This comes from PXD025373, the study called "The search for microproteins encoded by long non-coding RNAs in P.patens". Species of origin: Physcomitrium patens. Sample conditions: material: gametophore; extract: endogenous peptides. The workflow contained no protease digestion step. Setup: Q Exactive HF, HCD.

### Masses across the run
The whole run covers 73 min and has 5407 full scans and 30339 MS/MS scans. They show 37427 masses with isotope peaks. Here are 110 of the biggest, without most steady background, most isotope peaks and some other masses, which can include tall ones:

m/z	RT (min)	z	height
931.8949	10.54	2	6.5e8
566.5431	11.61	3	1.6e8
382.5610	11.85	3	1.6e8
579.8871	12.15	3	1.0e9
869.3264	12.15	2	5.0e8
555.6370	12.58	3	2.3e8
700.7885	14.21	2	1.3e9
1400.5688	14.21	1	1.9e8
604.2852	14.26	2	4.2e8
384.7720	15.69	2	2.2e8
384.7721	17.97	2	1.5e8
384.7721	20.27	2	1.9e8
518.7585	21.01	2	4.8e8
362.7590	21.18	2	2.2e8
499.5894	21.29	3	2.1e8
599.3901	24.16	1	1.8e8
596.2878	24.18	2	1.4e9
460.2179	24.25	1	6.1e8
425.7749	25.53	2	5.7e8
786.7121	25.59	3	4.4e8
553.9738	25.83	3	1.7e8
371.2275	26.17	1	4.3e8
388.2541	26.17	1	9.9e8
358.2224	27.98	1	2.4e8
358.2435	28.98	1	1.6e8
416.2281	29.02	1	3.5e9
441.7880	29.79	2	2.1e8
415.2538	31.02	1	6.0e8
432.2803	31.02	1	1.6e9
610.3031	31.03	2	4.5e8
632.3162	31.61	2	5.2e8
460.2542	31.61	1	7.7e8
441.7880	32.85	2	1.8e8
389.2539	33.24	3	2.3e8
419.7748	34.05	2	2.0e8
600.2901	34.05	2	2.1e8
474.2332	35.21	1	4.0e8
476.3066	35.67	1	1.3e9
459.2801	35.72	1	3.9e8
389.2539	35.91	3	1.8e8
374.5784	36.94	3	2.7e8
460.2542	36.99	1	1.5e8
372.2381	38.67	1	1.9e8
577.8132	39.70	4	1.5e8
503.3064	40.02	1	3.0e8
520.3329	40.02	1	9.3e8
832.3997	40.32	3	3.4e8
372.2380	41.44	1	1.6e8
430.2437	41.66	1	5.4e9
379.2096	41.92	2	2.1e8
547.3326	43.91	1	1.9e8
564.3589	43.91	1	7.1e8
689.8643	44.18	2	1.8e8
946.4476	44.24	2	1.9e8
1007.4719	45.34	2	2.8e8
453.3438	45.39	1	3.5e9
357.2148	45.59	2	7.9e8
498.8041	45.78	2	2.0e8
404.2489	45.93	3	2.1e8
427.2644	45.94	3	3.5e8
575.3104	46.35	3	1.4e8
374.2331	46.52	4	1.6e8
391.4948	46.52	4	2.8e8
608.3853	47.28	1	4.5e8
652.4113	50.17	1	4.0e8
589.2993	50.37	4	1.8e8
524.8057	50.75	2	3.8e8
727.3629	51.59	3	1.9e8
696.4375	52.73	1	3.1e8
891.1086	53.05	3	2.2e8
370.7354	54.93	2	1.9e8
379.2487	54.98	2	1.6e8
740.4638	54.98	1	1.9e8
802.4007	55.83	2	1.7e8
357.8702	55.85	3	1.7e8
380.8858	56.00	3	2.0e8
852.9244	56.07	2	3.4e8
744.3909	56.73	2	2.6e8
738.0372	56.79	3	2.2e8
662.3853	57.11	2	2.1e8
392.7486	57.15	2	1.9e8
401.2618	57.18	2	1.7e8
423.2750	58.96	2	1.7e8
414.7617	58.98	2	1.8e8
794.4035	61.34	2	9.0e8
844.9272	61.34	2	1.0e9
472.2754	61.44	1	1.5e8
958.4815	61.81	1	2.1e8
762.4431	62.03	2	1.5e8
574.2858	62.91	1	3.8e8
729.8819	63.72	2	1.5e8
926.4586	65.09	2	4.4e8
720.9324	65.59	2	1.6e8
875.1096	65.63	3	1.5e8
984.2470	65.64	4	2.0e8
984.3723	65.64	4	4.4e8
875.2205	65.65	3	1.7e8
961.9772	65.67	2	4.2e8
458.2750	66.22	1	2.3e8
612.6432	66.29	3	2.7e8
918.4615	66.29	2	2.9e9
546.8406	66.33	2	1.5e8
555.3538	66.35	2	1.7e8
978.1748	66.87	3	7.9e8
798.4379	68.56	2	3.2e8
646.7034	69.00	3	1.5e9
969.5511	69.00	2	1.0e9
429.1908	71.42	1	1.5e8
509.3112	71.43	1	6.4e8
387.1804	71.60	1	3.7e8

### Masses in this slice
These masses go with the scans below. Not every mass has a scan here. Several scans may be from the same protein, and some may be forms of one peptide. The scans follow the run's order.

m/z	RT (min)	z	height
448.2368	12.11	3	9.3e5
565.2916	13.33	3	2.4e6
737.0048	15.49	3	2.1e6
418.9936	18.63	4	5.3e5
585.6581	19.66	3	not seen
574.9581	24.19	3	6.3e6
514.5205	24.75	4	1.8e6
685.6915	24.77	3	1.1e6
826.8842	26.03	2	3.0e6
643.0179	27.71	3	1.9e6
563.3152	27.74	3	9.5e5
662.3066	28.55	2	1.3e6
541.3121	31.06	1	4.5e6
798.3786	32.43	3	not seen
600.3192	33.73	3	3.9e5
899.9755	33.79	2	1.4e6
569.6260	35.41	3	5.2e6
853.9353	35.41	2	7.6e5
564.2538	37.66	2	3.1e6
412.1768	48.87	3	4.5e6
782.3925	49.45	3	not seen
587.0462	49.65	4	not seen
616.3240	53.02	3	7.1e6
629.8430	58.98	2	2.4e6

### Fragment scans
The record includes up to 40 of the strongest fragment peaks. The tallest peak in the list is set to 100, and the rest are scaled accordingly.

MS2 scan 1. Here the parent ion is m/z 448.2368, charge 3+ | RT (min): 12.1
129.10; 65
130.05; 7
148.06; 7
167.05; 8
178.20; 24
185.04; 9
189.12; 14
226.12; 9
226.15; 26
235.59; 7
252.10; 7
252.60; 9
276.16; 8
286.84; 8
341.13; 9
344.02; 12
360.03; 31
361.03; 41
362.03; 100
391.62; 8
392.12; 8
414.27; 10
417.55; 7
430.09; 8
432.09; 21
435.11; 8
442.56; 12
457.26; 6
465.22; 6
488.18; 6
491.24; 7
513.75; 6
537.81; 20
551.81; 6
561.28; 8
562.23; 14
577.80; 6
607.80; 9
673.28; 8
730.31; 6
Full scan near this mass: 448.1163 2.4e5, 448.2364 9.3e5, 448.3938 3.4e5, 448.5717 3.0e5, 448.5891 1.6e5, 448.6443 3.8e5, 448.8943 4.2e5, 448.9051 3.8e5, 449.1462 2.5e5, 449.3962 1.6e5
Peptide matches:
- KADDAGDKGAPKLG (0.90)
Protein: Uncharacterized protein (LOC112295435, A0A7I4BIY4)
Annotation: y2 189.12 | y4 414.27 | precursor-NH3^3 442.56 | y10^2 457.26 | b10^2 465.22 | b11^2 513.75 | b12^2 577.80 | y13^2 607.80 | b7 673.28

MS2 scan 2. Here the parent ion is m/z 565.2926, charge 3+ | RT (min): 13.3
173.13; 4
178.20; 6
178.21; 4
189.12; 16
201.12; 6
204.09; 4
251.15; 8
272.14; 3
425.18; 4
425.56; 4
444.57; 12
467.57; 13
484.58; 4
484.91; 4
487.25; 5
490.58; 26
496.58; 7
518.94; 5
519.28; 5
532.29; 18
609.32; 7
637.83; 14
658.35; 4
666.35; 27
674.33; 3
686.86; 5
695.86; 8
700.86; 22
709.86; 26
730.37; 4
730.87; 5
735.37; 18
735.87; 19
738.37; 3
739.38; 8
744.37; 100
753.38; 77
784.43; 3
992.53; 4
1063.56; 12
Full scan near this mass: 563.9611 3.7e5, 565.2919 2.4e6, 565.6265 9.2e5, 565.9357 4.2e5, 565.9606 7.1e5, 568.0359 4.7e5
Peptide matches:
- DRPSTKVHAAPGGGSSLG (0.99)
Protein: Uncharacterized protein (LOC112295435, A0A7I4BIY4)
Annotation: int. SL-CO 173.13 | y2 189.12 | int. SL 201.12 | b2 272.14 | b10^2 532.29 | b12^2 609.32 | b13^2 637.83 | b14^2 666.35 | b15-H2O^2 700.86 | b15^2 709.86 | b16-H2O^2 744.37 | b16^2 753.38 | b7 784.43 | b9 992.53 | b10 1063.56

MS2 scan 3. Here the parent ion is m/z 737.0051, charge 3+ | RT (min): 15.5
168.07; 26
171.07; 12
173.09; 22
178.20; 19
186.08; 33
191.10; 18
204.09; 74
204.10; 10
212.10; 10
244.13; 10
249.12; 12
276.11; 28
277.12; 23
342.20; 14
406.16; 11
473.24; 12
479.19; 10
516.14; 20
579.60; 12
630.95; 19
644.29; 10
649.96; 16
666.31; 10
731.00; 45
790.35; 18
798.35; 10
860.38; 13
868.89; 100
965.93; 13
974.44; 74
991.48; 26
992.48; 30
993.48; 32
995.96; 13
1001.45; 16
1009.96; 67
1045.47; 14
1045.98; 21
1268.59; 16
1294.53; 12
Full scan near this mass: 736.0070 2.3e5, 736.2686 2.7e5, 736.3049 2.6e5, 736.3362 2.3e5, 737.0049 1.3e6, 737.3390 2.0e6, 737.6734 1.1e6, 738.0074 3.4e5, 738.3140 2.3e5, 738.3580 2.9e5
Peptide matches:
- FEEAETASKRSEEAGNPGGAAT (0.90)
Protein: Uncharacterized protein (LOC112273347, A9T956)
Annotation: y2-H2O 173.09 | y2 191.10 | int. NP 212.10 | y3-H2O 244.13 | a2 249.12 | b2 277.12 | b3 406.16 | y6 473.24 | precursor-H2O^3 731.00 | b16-NH3^2 860.38 | b16^2 868.89 | b19-NH3^2 965.93 | b19^2 974.44 | b20-NH3^2 1001.45 | b20^2 1009.96 | b21^2 1045.47 | b21^2 iso1 1045.98

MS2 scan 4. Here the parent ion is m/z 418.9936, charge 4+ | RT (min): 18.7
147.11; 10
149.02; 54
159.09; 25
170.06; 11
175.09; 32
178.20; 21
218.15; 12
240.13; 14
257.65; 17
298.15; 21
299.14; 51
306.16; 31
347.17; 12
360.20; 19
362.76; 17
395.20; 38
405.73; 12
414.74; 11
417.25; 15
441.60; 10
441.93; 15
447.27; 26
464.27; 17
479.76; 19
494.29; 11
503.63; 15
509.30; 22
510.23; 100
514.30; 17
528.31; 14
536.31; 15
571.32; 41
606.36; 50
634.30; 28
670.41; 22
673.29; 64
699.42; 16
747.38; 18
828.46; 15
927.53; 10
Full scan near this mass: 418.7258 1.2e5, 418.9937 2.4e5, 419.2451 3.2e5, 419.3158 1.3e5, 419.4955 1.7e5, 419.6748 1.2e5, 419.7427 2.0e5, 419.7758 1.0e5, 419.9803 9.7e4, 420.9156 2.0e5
Peptide matches:
- FWKGVKVEKGPAQAK (0.99)
Protein: DUF427 domain-containing protein (LOC112289697, A0A2K1JRN9)
Annotation: y1 147.11 | immonium W 159.09 | y2 218.15 | y5^2 257.65 | a2 306.16 | y8-H2O^2 405.73 | y8^2 414.74 | y4 417.25 | y13^3 447.27 | y9^2 464.27 | y14^3 509.30 | y5 514.30 | y10^2 528.31 | y6 571.32 | y12^2 606.36 | y13^2 670.41 | y7 699.42 | y8 828.46 | y9 927.53

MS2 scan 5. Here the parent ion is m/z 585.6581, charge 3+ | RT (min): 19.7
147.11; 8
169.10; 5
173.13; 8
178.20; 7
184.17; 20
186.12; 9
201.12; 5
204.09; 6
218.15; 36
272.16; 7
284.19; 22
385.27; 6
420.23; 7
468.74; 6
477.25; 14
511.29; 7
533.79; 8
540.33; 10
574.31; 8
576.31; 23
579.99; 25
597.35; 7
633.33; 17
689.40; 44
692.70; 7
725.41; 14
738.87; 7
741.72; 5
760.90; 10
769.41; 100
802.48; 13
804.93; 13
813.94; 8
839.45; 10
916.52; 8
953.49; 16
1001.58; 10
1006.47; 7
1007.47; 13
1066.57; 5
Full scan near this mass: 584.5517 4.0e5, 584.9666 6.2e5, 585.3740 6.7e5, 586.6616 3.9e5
Peptide matches:
- NVRAVGQNNLLSRDAK (0.99)
Protein: acetyl-CoA C-acyltransferase (LOC112287303, A9SD50)
Annotation: y1 147.11 | a2 186.12 | y2-NH3 201.12 | y2 218.15 | b8^2 420.23 | b9-NH3^2 468.74 | b9^2 477.25 | b10^2 533.79 | b5 540.33 | y5 576.31 | precursor-NH3^3 579.99 | b6 597.35 | y6 689.40 | b7 725.41 | b14-NH3^2 760.90 | b14^2 769.41 | y7 802.48 | b15^2 804.93 | b8 839.45 | y8 916.52 | b9 953.49 | b10 1066.57

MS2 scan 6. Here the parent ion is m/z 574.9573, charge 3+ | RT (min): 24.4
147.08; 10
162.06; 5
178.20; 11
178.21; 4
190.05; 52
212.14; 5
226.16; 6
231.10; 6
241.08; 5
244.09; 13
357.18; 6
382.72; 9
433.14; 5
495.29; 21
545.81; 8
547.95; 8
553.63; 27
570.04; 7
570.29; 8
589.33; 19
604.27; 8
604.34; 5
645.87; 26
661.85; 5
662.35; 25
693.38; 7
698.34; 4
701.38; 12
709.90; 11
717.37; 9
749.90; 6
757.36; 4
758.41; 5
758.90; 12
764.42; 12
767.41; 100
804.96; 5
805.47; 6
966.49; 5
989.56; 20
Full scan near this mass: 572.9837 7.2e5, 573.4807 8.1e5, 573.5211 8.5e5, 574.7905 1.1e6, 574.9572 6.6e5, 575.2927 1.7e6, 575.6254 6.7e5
Peptide matches:
- (ac)-M(ox)DQLSTPKAGRPHGLG (0.99)
Protein: Carbonic anhydrase (LOC112293188, A0A2K1J9A6)
Annotation: a1 162.06 | b1 190.05 | int. PK 226.16 | b2-CH4SO 241.08 | int. DQ 244.09 | int. DQL 357.18 | b3 433.14 | y10^2 495.29 | y11^2 545.81 | precursor-CH4SO^3 553.63 | y12^2 589.33 | y13^2 645.87 | y7 693.38 | y14-NH3^2 701.38 | y14^2 709.90 | y15-H2O^2 758.41 | y15-NH3^2 758.90 | y8 764.42 | y15^2 767.41 | b9-CH4SO 966.49 | y10 989.56

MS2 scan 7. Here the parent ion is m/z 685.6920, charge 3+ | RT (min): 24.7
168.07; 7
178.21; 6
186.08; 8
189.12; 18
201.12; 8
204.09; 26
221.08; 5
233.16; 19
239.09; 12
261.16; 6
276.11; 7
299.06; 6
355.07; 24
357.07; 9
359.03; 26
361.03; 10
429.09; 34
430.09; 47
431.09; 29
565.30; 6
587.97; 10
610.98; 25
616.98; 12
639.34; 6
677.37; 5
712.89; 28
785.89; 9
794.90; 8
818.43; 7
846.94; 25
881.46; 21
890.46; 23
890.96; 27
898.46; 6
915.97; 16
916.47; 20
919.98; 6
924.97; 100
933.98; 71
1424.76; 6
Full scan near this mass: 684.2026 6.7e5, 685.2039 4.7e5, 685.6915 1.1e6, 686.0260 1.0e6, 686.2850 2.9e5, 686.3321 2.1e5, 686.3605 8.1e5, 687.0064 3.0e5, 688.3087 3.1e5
Compared with scan 2, the neutral mass is about 361.20 Da heavier. The peaks in common include that scan's y2. Shifted by that mass, divided by the ion's charge: scan 2's b10 to 1424.76 (b13 here), b10^2 to 712.89 (b13^2 here), b13^2 to 818.43 (b16^2 here), b14^2 to 846.94 (b17^2 here), b15^2 to 890.46 (b18^2 here).
Peptide matches:
- FITDRPSTKVHAAPGGGSSLG (0.90)
Protein: Uncharacterized protein (LOC112295435, A0A7I4BIY4)
Annotation: y2 189.12 | int. SL 201.12 | a2 233.16 | b2 261.16 | b12^2 677.37 | b13^2 712.89 | b16^2 818.43 | b17^2 846.94 | b18-H2O^2 881.46 | b18^2 890.46 | b18^2 iso1 890.96 | b19-H2O^2 924.97 | b19^2 933.98 | b13 1424.76

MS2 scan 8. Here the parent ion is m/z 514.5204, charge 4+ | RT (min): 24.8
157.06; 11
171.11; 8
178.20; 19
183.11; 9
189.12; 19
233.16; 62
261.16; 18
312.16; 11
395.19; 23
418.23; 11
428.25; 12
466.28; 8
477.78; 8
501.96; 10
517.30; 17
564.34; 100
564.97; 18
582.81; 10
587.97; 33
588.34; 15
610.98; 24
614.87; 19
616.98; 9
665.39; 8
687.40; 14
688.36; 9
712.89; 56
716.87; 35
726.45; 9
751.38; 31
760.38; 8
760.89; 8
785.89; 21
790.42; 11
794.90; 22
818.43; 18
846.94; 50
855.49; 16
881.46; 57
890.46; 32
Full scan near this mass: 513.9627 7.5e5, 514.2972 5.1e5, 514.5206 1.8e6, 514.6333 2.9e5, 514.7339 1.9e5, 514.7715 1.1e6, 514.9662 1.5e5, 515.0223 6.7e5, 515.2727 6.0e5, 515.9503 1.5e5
Same neutral mass as scan 7, at another charge and at about the same time. Recurring here: scan 7's b2, b13^2, b16^2, b17^2, b18^2 and y2.
Peptide matches:
- FITDRPSTKVHAAPGGGSSLG (0.90)
Protein: Uncharacterized protein (LOC112295435, A0A7I4BIY4)
Annotation: y2-H2O 171.11 | y2 189.12 | a2 233.16 | b2 261.16 | b17^3 564.97 | b13^2 712.89 | b16^2 818.43 | b17^2 846.94 | b18-H2O^2 881.46 | b18^2 890.46

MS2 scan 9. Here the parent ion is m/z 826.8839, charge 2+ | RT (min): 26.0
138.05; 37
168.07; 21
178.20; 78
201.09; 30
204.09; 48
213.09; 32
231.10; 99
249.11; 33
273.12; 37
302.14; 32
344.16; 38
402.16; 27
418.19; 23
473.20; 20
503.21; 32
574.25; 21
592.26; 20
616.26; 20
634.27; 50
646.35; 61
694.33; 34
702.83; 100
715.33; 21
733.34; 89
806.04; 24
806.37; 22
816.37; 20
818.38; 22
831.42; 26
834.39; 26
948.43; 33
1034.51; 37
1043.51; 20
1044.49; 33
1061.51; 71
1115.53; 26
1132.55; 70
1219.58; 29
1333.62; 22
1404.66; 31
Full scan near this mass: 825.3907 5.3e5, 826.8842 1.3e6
Peptide matches:
- SSKDSEVTNLASNAET (0.99)
Protein: Uncharacterized protein (LOC112291098, A0A2K1L7V2)
Annotation: int. AE 201.09 | y2-H2O 231.10 | y2 249.11 | int. ASN 273.12 | y3-H2O 302.14 | int. ASNA 344.16 | int. SNAE 402.16 | b4 418.19 | y5-H2O 503.21 | y6-H2O 574.25 | y6 592.26 | b6-H2O 616.26 | b6 634.27 | b14-NH3^2 694.33 | b14^2 702.83 | b7-H2O 715.33 | b7 733.34 | b8-H2O 816.37 | precursor-NH3^2 818.38 | b8 834.39 | b9 948.43 | b10-H2O 1043.51 | b10-NH3 1044.49 | b10 1061.51 | b11-NH3 1115.53 | b11 1132.55 | b12 1219.58 | b13 1333.62 | b14 1404.66

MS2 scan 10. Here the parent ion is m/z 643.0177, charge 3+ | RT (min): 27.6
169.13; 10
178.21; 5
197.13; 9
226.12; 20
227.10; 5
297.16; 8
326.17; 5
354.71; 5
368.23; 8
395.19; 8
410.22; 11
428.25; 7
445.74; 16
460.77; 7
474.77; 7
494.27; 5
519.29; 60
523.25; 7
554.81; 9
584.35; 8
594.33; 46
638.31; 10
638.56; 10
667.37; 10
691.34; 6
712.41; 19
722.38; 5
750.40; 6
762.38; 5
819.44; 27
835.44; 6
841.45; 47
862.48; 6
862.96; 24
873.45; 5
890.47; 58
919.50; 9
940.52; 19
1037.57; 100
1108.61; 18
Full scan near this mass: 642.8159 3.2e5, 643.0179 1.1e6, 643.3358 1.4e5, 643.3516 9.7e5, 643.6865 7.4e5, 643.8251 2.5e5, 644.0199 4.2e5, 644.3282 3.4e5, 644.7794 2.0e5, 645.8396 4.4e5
Peptide matches:
- KAPAPEPQAPVEQRPAGLA (0.99)
Protein: Uncharacterized protein (LOC112295435, A0A7I4BIY4)
Annotation: int. PV-CO 169.13 | int. PV 197.13 | int. PQ 226.12 | int. PE 227.10 | int. PQA 297.16 | int. PVE 326.17 | b4 368.23 | int. PAPE 395.19 | b8^2 410.22 | y5 428.25 | b9^2 445.74 | b10^2 494.27 | y10^2 519.29 | int. PEPQA 523.25 | y11^2 554.81 | y6 584.35 | b6 594.33 | y13^2 667.37 | y7 712.41 | b14^2 750.40 | b8 819.44 | y8 841.45 | a9 862.48 | b17^2 862.96 | b9-NH3 873.45 | b9 890.47 | b18^2 919.50 | y9 940.52 | y10 1037.57 | y11 1108.61

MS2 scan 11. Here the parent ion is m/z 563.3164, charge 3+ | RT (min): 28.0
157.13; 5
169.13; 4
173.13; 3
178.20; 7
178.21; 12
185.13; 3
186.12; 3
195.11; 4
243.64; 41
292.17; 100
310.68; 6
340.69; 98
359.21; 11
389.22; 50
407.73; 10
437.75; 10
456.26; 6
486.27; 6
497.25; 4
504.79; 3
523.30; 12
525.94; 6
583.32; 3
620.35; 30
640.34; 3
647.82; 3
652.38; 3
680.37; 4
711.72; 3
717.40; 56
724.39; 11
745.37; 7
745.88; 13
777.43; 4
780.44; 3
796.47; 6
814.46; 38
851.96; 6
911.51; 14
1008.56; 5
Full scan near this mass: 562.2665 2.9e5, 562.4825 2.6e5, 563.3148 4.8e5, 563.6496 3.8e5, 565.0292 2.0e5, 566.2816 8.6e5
Peptide matches:
- PPPPPPPPPPPPPPPGR (0.99)
Protein: Formin-like protein (LOC112294431, A0A2K1J2G5)
Annotation: b2 195.11 | b3 292.17 | y6^2 310.68 | y7^2 359.21 | b4 389.22 | y8^2 407.73 | y9^2 456.26 | b5 486.27 | y10^2 504.79 | y5 523.30 | b6 583.32 | y6 620.35 | a7 652.38 | b7 680.37 | y7 717.40 | b8 777.43 | y8 814.46 | y9 911.51 | y10 1008.56

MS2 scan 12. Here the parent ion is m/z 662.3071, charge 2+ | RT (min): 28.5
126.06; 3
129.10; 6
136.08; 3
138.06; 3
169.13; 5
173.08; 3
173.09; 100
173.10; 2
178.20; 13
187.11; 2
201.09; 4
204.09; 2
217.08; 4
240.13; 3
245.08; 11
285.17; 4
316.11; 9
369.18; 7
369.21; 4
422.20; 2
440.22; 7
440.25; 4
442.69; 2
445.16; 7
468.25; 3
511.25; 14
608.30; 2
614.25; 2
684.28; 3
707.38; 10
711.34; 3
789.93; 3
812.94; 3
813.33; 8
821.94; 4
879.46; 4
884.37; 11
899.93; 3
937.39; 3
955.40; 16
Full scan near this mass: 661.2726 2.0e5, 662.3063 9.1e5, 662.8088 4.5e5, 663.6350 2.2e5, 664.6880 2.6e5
Peptide matches:
- DEAEPAAEAAPVPG (0.99)
Protein: Small ribosomal subunit protein eS1 (LOC112281301, A0A2K1KNE0)
Annotation: y2 173.09 | int. EA 201.09 | a2 217.08 | int. PAA 240.13 | b2 245.08 | b3 316.11 | int. AEPA 369.18 | y4 369.21 | int. PAAEA 440.22 | y5 440.25 | b4 445.16 | int. PAAEAA 511.25 | b7 684.28 | b8 813.33 | y10 879.46 | b9 884.37 | b10-H2O 937.39 | b10 955.40

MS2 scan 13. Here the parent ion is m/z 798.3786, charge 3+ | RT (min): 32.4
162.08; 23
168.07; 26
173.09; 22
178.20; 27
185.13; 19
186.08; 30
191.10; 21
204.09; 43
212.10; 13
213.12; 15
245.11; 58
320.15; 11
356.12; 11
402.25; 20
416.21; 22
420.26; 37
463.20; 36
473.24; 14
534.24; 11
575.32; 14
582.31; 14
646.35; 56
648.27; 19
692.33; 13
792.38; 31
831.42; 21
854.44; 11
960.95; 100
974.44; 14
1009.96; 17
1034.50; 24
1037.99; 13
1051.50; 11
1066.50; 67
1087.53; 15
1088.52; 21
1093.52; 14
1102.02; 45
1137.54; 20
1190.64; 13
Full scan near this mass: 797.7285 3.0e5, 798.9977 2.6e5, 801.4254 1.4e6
Against scan 3, this peptide measures about 184.12 Da heavier. Shared peaks include that scan's y2 and y6. Moved by the same mass, divided by the ion's charge: that scan's b16^2 to 960.95 (b18^2 here), b19^2 to 1066.50 (b21^2 here), b20^2 to 1102.02 (b22^2 here), b21^2 to 1137.54 (b23^2 here).
Peptide matches:
- LAFEEAETASKRSEEAGNPGGAAT (0.90)
Protein: Uncharacterized protein (LOC112273347, A9T956)
Annotation: y2-H2O 173.09 | b2 185.13 | y2 191.10 | int. PGG 212.10 | y6 473.24 | precursor-H2O^3 792.38 | b18^2 960.95 | b20^2 1037.99 | b21^2 1066.50 | b22^2 1102.02 | b23^2 1137.54

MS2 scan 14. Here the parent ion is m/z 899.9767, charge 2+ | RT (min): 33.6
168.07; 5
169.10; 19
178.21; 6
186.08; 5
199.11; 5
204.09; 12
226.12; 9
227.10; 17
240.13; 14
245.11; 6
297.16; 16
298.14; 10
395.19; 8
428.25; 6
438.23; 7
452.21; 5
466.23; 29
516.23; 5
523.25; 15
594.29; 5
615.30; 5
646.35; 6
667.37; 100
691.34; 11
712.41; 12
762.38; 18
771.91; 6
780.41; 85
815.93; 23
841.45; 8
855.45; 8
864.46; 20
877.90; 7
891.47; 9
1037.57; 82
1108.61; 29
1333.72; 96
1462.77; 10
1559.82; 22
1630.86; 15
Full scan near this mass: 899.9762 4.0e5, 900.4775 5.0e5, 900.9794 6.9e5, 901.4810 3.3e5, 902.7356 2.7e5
Compared with scan 10, this peptide measures about 128.09 Da lighter. Recurring here: that scan's y5, y7, y8, y10, y11 and y13^2. Shifted by that mass, divided by the ion's charge: that scan's b4 to 240.13 (b3 here), b6 to 466.23 (b5 here), b8 to 691.34 (b7 here), b9 to 762.38 (b8 here), b18^2 to 855.45 (b17^2 here).
Peptide matches:
- APAPEPQAPVEQRPAGLA (0.99)
Protein: Uncharacterized protein (LOC112295435, A0A7I4BIY4)
Annotation: b2 169.10 | int. PE-CO 199.11 | int. PQ 226.12 | int. PE 227.10 | b3 240.13 | int. PQA 297.16 | int. APE 298.14 | int. PAPE 395.19 | y5 428.25 | a5 438.23 | int. PEPQ 452.21 | b5 466.23 | int. PEPQA 523.25 | y13^2 667.37 | b7 691.34 | y7 712.41 | b8 762.38 | y15-NH3^2 771.91 | y15^2 780.41 | y16^2 815.93 | y8 841.45 | b17^2 855.45 | y17^2 864.46 | precursor-NH3^2 891.47 | y10 1037.57 | y11 1108.61 | y13 1333.72 | y14 1462.77 | y15 1559.82 | y16 1630.86

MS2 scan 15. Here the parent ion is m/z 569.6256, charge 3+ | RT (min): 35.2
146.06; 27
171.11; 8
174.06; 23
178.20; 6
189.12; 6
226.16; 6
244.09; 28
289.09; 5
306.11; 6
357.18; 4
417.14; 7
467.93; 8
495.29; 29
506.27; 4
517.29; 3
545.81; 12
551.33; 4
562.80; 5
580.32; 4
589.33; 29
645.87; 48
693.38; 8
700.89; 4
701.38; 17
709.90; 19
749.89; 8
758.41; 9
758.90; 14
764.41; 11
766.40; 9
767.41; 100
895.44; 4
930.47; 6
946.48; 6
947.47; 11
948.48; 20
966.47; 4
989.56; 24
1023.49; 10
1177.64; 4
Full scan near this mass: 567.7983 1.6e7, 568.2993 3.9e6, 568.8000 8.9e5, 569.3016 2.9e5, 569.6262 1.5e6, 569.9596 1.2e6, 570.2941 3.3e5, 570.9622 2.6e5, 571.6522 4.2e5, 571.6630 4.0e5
Compared with scan 6, this peptide measures about 16.00 Da lighter. Shared peaks include that scan's y8, y10, y10^2, y11^2, y12^2, y13^2, y14^2 and y15^2. Shifted by that mass: that scan's b1 to 174.06, b3 to 417.14.
Peptide matches:
- (ac)-MDQLSTPKAGRPHGLG (0.99)
Protein: Carbonic anhydrase (LOC112293188, A0A2K1J9A6)
Annotation: a1 146.06 | y2-H2O 171.11 | b1 174.06 | y2 189.12 | int. PK 226.16 | int. DQ 244.09 | b2 289.09 | int. DQL 357.18 | b3 417.14 | y10^2 495.29 | y11^2 545.81 | y12-H2O^2 580.32 | y12^2 589.33 | y13^2 645.87 | y7 693.38 | y14-H2O^2 700.89 | y14-NH3^2 701.38 | y14^2 709.90 | y15-H2O^2 758.41 | y15-NH3^2 758.90 | y8 764.41 | y15^2 767.41 | y10 989.56 | y12 1177.64

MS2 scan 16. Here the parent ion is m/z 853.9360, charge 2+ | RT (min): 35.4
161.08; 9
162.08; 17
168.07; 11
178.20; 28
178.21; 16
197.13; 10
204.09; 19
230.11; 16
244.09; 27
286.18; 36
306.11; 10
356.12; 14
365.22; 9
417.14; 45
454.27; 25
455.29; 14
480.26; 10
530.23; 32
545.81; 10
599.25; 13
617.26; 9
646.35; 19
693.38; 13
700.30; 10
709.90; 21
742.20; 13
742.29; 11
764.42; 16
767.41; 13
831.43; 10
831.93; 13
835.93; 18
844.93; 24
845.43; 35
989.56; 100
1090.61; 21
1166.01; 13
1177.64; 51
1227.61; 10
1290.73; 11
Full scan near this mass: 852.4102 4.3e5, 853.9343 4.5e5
The same neutral mass as scan 15, in a different charge state and at about the same time. The peaks in common include that scan's b3, y7, y8, y10, y11^2, y12, y14^2 and y15^2.
Peptide matches:
- (ac)-MDQLSTPKAGRPHGLG (0.99)
Protein: Carbonic anhydrase (LOC112293188, A0A2K1J9A6)
Annotation: int. DQ 244.09 | b3 417.14 | y5 480.26 | b4 530.23 | y11^2 545.81 | b5-H2O 599.25 | b5 617.26 | y7 693.38 | b6-H2O 700.30 | y14^2 709.90 | y8 764.42 | y15^2 767.41 | precursor-H2O^2 844.93 | precursor-NH3^2 845.43 | y10 989.56 | y11 1090.61 | y12 1177.64 | b11 1227.61 | y13 1290.73

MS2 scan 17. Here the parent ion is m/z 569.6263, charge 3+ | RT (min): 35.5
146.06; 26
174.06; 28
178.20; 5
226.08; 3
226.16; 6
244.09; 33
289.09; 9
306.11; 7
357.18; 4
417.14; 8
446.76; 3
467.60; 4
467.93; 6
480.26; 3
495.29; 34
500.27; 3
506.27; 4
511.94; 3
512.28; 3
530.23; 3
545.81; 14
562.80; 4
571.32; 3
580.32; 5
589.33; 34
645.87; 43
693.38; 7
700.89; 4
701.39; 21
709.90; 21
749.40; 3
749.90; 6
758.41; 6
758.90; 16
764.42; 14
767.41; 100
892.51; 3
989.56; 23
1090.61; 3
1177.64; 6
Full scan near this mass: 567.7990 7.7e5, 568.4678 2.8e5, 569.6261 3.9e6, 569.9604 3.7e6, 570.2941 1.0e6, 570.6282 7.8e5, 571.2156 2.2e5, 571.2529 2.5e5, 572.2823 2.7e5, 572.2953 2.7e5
The same neutral mass as scan 16, at another charge and at about the same time. Recurring here: scan 16's y7, y8, y10, y11, y11^2, y12, y14^2 and y15^2.
Peptide matches:
- (ac)-MDQLSTPKAGRPHGLG (0.99)
Protein: Carbonic anhydrase (LOC112293188, A0A2K1J9A6)
Annotation: a1 146.06 | b1 174.06 | int. PK 226.16 | int. DQ 244.09 | b2 289.09 | int. DQL 357.18 | b3 417.14 | y9^2 446.76 | y5 480.26 | y10^2 495.29 | y15^3 511.94 | y15^3 iso1 512.28 | b4 530.23 | y11^2 545.81 | y12-H2O^2 580.32 | y12^2 589.33 | y13^2 645.87 | y7 693.38 | y14-H2O^2 700.89 | y14-NH3^2 701.39 | y14^2 709.90 | y15-H2O^2 758.41 | y15-NH3^2 758.90 | y8 764.42 | y15^2 767.41 | y9 892.51 | y10 989.56 | y11 1090.61 | y12 1177.64

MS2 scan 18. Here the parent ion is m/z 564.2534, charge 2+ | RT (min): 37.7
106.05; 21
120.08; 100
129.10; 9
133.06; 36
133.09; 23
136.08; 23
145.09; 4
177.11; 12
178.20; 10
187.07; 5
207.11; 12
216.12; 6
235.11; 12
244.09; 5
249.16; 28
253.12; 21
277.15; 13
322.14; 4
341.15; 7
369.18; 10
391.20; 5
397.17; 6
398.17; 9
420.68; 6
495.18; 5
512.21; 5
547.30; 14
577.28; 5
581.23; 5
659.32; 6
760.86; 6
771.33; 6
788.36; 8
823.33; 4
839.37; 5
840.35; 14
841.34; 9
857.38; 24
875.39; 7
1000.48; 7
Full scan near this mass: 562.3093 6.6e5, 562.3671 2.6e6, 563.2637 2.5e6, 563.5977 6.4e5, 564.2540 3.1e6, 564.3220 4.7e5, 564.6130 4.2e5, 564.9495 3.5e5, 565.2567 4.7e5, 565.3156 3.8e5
Peptide matches: no reliable match

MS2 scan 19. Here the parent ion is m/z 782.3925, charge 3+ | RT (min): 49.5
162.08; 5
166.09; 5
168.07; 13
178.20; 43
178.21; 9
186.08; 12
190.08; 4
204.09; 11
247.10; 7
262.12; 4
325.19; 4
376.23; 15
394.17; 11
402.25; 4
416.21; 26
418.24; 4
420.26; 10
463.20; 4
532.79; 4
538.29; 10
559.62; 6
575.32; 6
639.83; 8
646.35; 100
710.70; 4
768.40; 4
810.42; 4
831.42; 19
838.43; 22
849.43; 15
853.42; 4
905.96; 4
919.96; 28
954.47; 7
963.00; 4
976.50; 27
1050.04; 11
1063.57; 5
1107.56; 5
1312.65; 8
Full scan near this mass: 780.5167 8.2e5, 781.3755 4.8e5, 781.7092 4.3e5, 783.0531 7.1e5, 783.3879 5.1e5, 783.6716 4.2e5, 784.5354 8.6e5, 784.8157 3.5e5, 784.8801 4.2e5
Peptide matches:
- DRPSTKVHAAPGGGSSLGYLFGGN (0.90)
Protein: Uncharacterized protein (LOC112295435, A0A7I4BIY4)
Annotation: y2 190.08 | y3 247.10 | int. FGG 262.12 | y4 394.17 | b18^2 838.43 | b19^2 919.96 | b20^2 976.50 | b21^2 1050.04 | b10 1063.57

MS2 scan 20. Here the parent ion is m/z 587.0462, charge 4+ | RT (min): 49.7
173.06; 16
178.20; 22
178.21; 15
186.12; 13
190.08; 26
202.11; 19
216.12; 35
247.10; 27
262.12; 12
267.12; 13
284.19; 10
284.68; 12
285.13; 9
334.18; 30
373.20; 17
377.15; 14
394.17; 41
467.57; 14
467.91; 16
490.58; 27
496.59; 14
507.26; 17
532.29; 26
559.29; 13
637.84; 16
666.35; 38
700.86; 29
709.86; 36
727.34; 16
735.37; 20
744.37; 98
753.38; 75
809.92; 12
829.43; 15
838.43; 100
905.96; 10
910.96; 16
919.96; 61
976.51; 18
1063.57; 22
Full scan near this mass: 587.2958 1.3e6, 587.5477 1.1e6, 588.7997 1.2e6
The same neutral mass as scan 19, at another charge and at about the same time. Shared peaks include scan 19's b10, b18^2, b19^2, b20^2, y2, y3 and y4.
Peptide matches:
- DRPSTKVHAAPGGGSSLGYLFGGN (0.90)
Protein: Uncharacterized protein (LOC112295435, A0A7I4BIY4)
Annotation: y2-NH3 173.06 | y2 190.08 | y3 247.10 | int. FGG 262.12 | b6-H2O^2 334.18 | y4-NH3 377.15 | y4 394.17 | y5 507.26 | b10^2 532.29 | b18^3 559.29 | b13^2 637.84 | b14^2 666.35 | b15-H2O^2 700.86 | b15^2 709.86 | y7 727.34 | b16-H2O^2 744.37 | b16^2 753.38 | b17^2 809.92 | b18-H2O^2 829.43 | b18^2 838.43 | b19-H2O^2 910.96 | b19^2 919.96 | b20^2 976.51 | b10 1063.57

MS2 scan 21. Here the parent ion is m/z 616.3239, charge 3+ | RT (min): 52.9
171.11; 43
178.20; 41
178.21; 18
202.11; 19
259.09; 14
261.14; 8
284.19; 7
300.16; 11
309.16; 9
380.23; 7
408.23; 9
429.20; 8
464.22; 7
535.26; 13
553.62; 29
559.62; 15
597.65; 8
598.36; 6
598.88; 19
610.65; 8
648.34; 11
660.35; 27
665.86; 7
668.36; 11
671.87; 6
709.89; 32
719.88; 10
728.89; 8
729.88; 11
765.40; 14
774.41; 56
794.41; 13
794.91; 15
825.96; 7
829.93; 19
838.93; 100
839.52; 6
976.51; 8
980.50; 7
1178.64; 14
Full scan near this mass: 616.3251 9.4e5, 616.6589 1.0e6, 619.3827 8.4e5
Peptide matches:
- GIEEVSQKAEKLAKDMA (0.99)
Protein: ATP synthase subunit beta (LOC112283663, A0A2K1KEA8)
Annotation: b2 171.11 | int. EE 259.09 | b3 300.16 | b4 429.20 | y4 464.22 | y5 535.26 | y15^3 559.62 | precursor-NH3^3 610.65 | y6 648.34 | y12^2 660.35 | y13^2 709.89 | y14-H2O^2 765.40 | y14^2 774.41 | y15-H2O^2 829.93 | y15^2 838.93 | y9 976.51

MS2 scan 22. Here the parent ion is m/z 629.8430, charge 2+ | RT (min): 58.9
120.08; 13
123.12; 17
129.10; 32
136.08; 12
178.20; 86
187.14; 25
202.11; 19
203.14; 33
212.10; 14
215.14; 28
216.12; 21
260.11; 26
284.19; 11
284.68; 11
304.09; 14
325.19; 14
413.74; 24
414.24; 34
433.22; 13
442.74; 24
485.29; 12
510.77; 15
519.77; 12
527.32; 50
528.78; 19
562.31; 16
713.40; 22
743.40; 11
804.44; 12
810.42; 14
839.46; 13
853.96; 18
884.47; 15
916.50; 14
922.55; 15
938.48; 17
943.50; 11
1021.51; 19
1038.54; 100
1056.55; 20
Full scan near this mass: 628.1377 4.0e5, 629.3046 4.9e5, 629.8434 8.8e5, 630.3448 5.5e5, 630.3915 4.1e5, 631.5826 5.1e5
Peptide matches:
- (ac)-ATKAIWNGATIA (0.99)
Protein: DUF427 domain-containing protein (LOC112289697, A0A2K1JRN9)
Annotation: int. TI-CO 187.14 | y2 203.14 | int. TI 215.14 | b3-H2O 325.19 | b4 414.24 | b8^2 442.74 | b10-H2O^2 519.77 | b5 527.32 | b10^2 528.78 | b6 713.40 | b7-NH3 810.42 | b8 884.47 | b9-NH3 938.48 | b10-H2O 1038.54 | b10 1056.55

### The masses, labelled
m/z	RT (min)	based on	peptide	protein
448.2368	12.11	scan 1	KADDAGDKGAPKLG	Uncharacterized protein (A0A7I4BIY4)
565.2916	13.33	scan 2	DRPSTKVHAAPGGGSSLG	Uncharacterized protein (A0A7I4BIY4)
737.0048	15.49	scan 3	FEEAETASKRSEEAGNPGGAAT	Uncharacterized protein (A9T956)
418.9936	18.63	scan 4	FWKGVKVEKGPAQAK	DUF427 domain-containing protein (A0A2K1JRN9)
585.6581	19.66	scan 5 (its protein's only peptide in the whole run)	NVRAVGQNNLLSRDAK	acetyl-CoA C-acyltransferase (A9SD50) (rests on one peptide)
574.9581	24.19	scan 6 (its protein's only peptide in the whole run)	(ac)-M(ox)DQLSTPKAGRPHGLG	Carbonic anhydrase (A0A2K1J9A6) (rests on one peptide)
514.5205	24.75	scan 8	FITDRPSTKVHAAPGGGSSLG	Uncharacterized protein (A0A7I4BIY4)
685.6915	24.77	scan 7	FITDRPSTKVHAAPGGGSSLG	Uncharacterized protein (A0A7I4BIY4)
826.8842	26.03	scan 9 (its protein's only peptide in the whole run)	SSKDSEVTNLASNAET	Uncharacterized protein (A0A2K1L7V2) (rests on one peptide)
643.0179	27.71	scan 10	KAPAPEPQAPVEQRPAGLA	Uncharacterized protein (A0A7I4BIY4)
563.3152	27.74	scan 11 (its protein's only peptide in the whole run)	PPPPPPPPPPPPPPPGR	Formin-like protein (A0A2K1J2G5) (rests on one peptide)
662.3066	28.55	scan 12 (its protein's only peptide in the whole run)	DEAEPAAEAAPVPG	Small ribosomal subunit protein eS1 (A0A2K1KNE0) (rests on one peptide)
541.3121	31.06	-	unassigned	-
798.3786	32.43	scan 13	LAFEEAETASKRSEEAGNPGGAAT	Uncharacterized protein (A9T956)
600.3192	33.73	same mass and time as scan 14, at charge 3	APAPEPQAPVEQRPAGLA	Uncharacterized protein (A0A7I4BIY4)
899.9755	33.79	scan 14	APAPEPQAPVEQRPAGLA	Uncharacterized protein (A0A7I4BIY4)
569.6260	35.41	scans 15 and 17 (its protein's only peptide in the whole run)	(ac)-MDQLSTPKAGRPHGLG	Carbonic anhydrase (A0A2K1J9A6) (rests on one peptide)
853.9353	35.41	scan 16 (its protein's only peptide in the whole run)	(ac)-MDQLSTPKAGRPHGLG	Carbonic anhydrase (A0A2K1J9A6) (rests on one peptide)
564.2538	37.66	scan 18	unassigned	-
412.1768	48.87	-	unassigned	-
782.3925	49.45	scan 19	DRPSTKVHAAPGGGSSLGYLFGGN	Uncharacterized protein (A0A7I4BIY4)
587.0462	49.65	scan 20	DRPSTKVHAAPGGGSSLGYLFGGN	Uncharacterized protein (A0A7I4BIY4)
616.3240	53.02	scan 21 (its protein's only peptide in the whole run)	GIEEVSQKAEKLAKDMA	ATP synthase subunit beta (A0A2K1KEA8) (rests on one peptide)
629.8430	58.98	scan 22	(ac)-ATKAIWNGATIA	DUF427 domain-containing protein (A0A2K1JRN9)

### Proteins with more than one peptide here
- Scans 1, 2, 7, 8, 10, 14, 19 and 20: 6 peptides of Uncharacterized protein (LOC112295435, A0A7I4BIY4). These scans cover residues 155-173, 187-200 and 217-243 of its 243 residues.
- Scans 3 and 13: 2 peptides of Uncharacterized protein (LOC112273347, A9T956). These scans cover residues 130-153 of its 153 residues.
- Scans 4 and 22: 2 peptides of DUF427 domain-containing protein (LOC112289697, A0A2K1JRN9). These scans cover residues 2-13 and 87-101 of its 101 residues.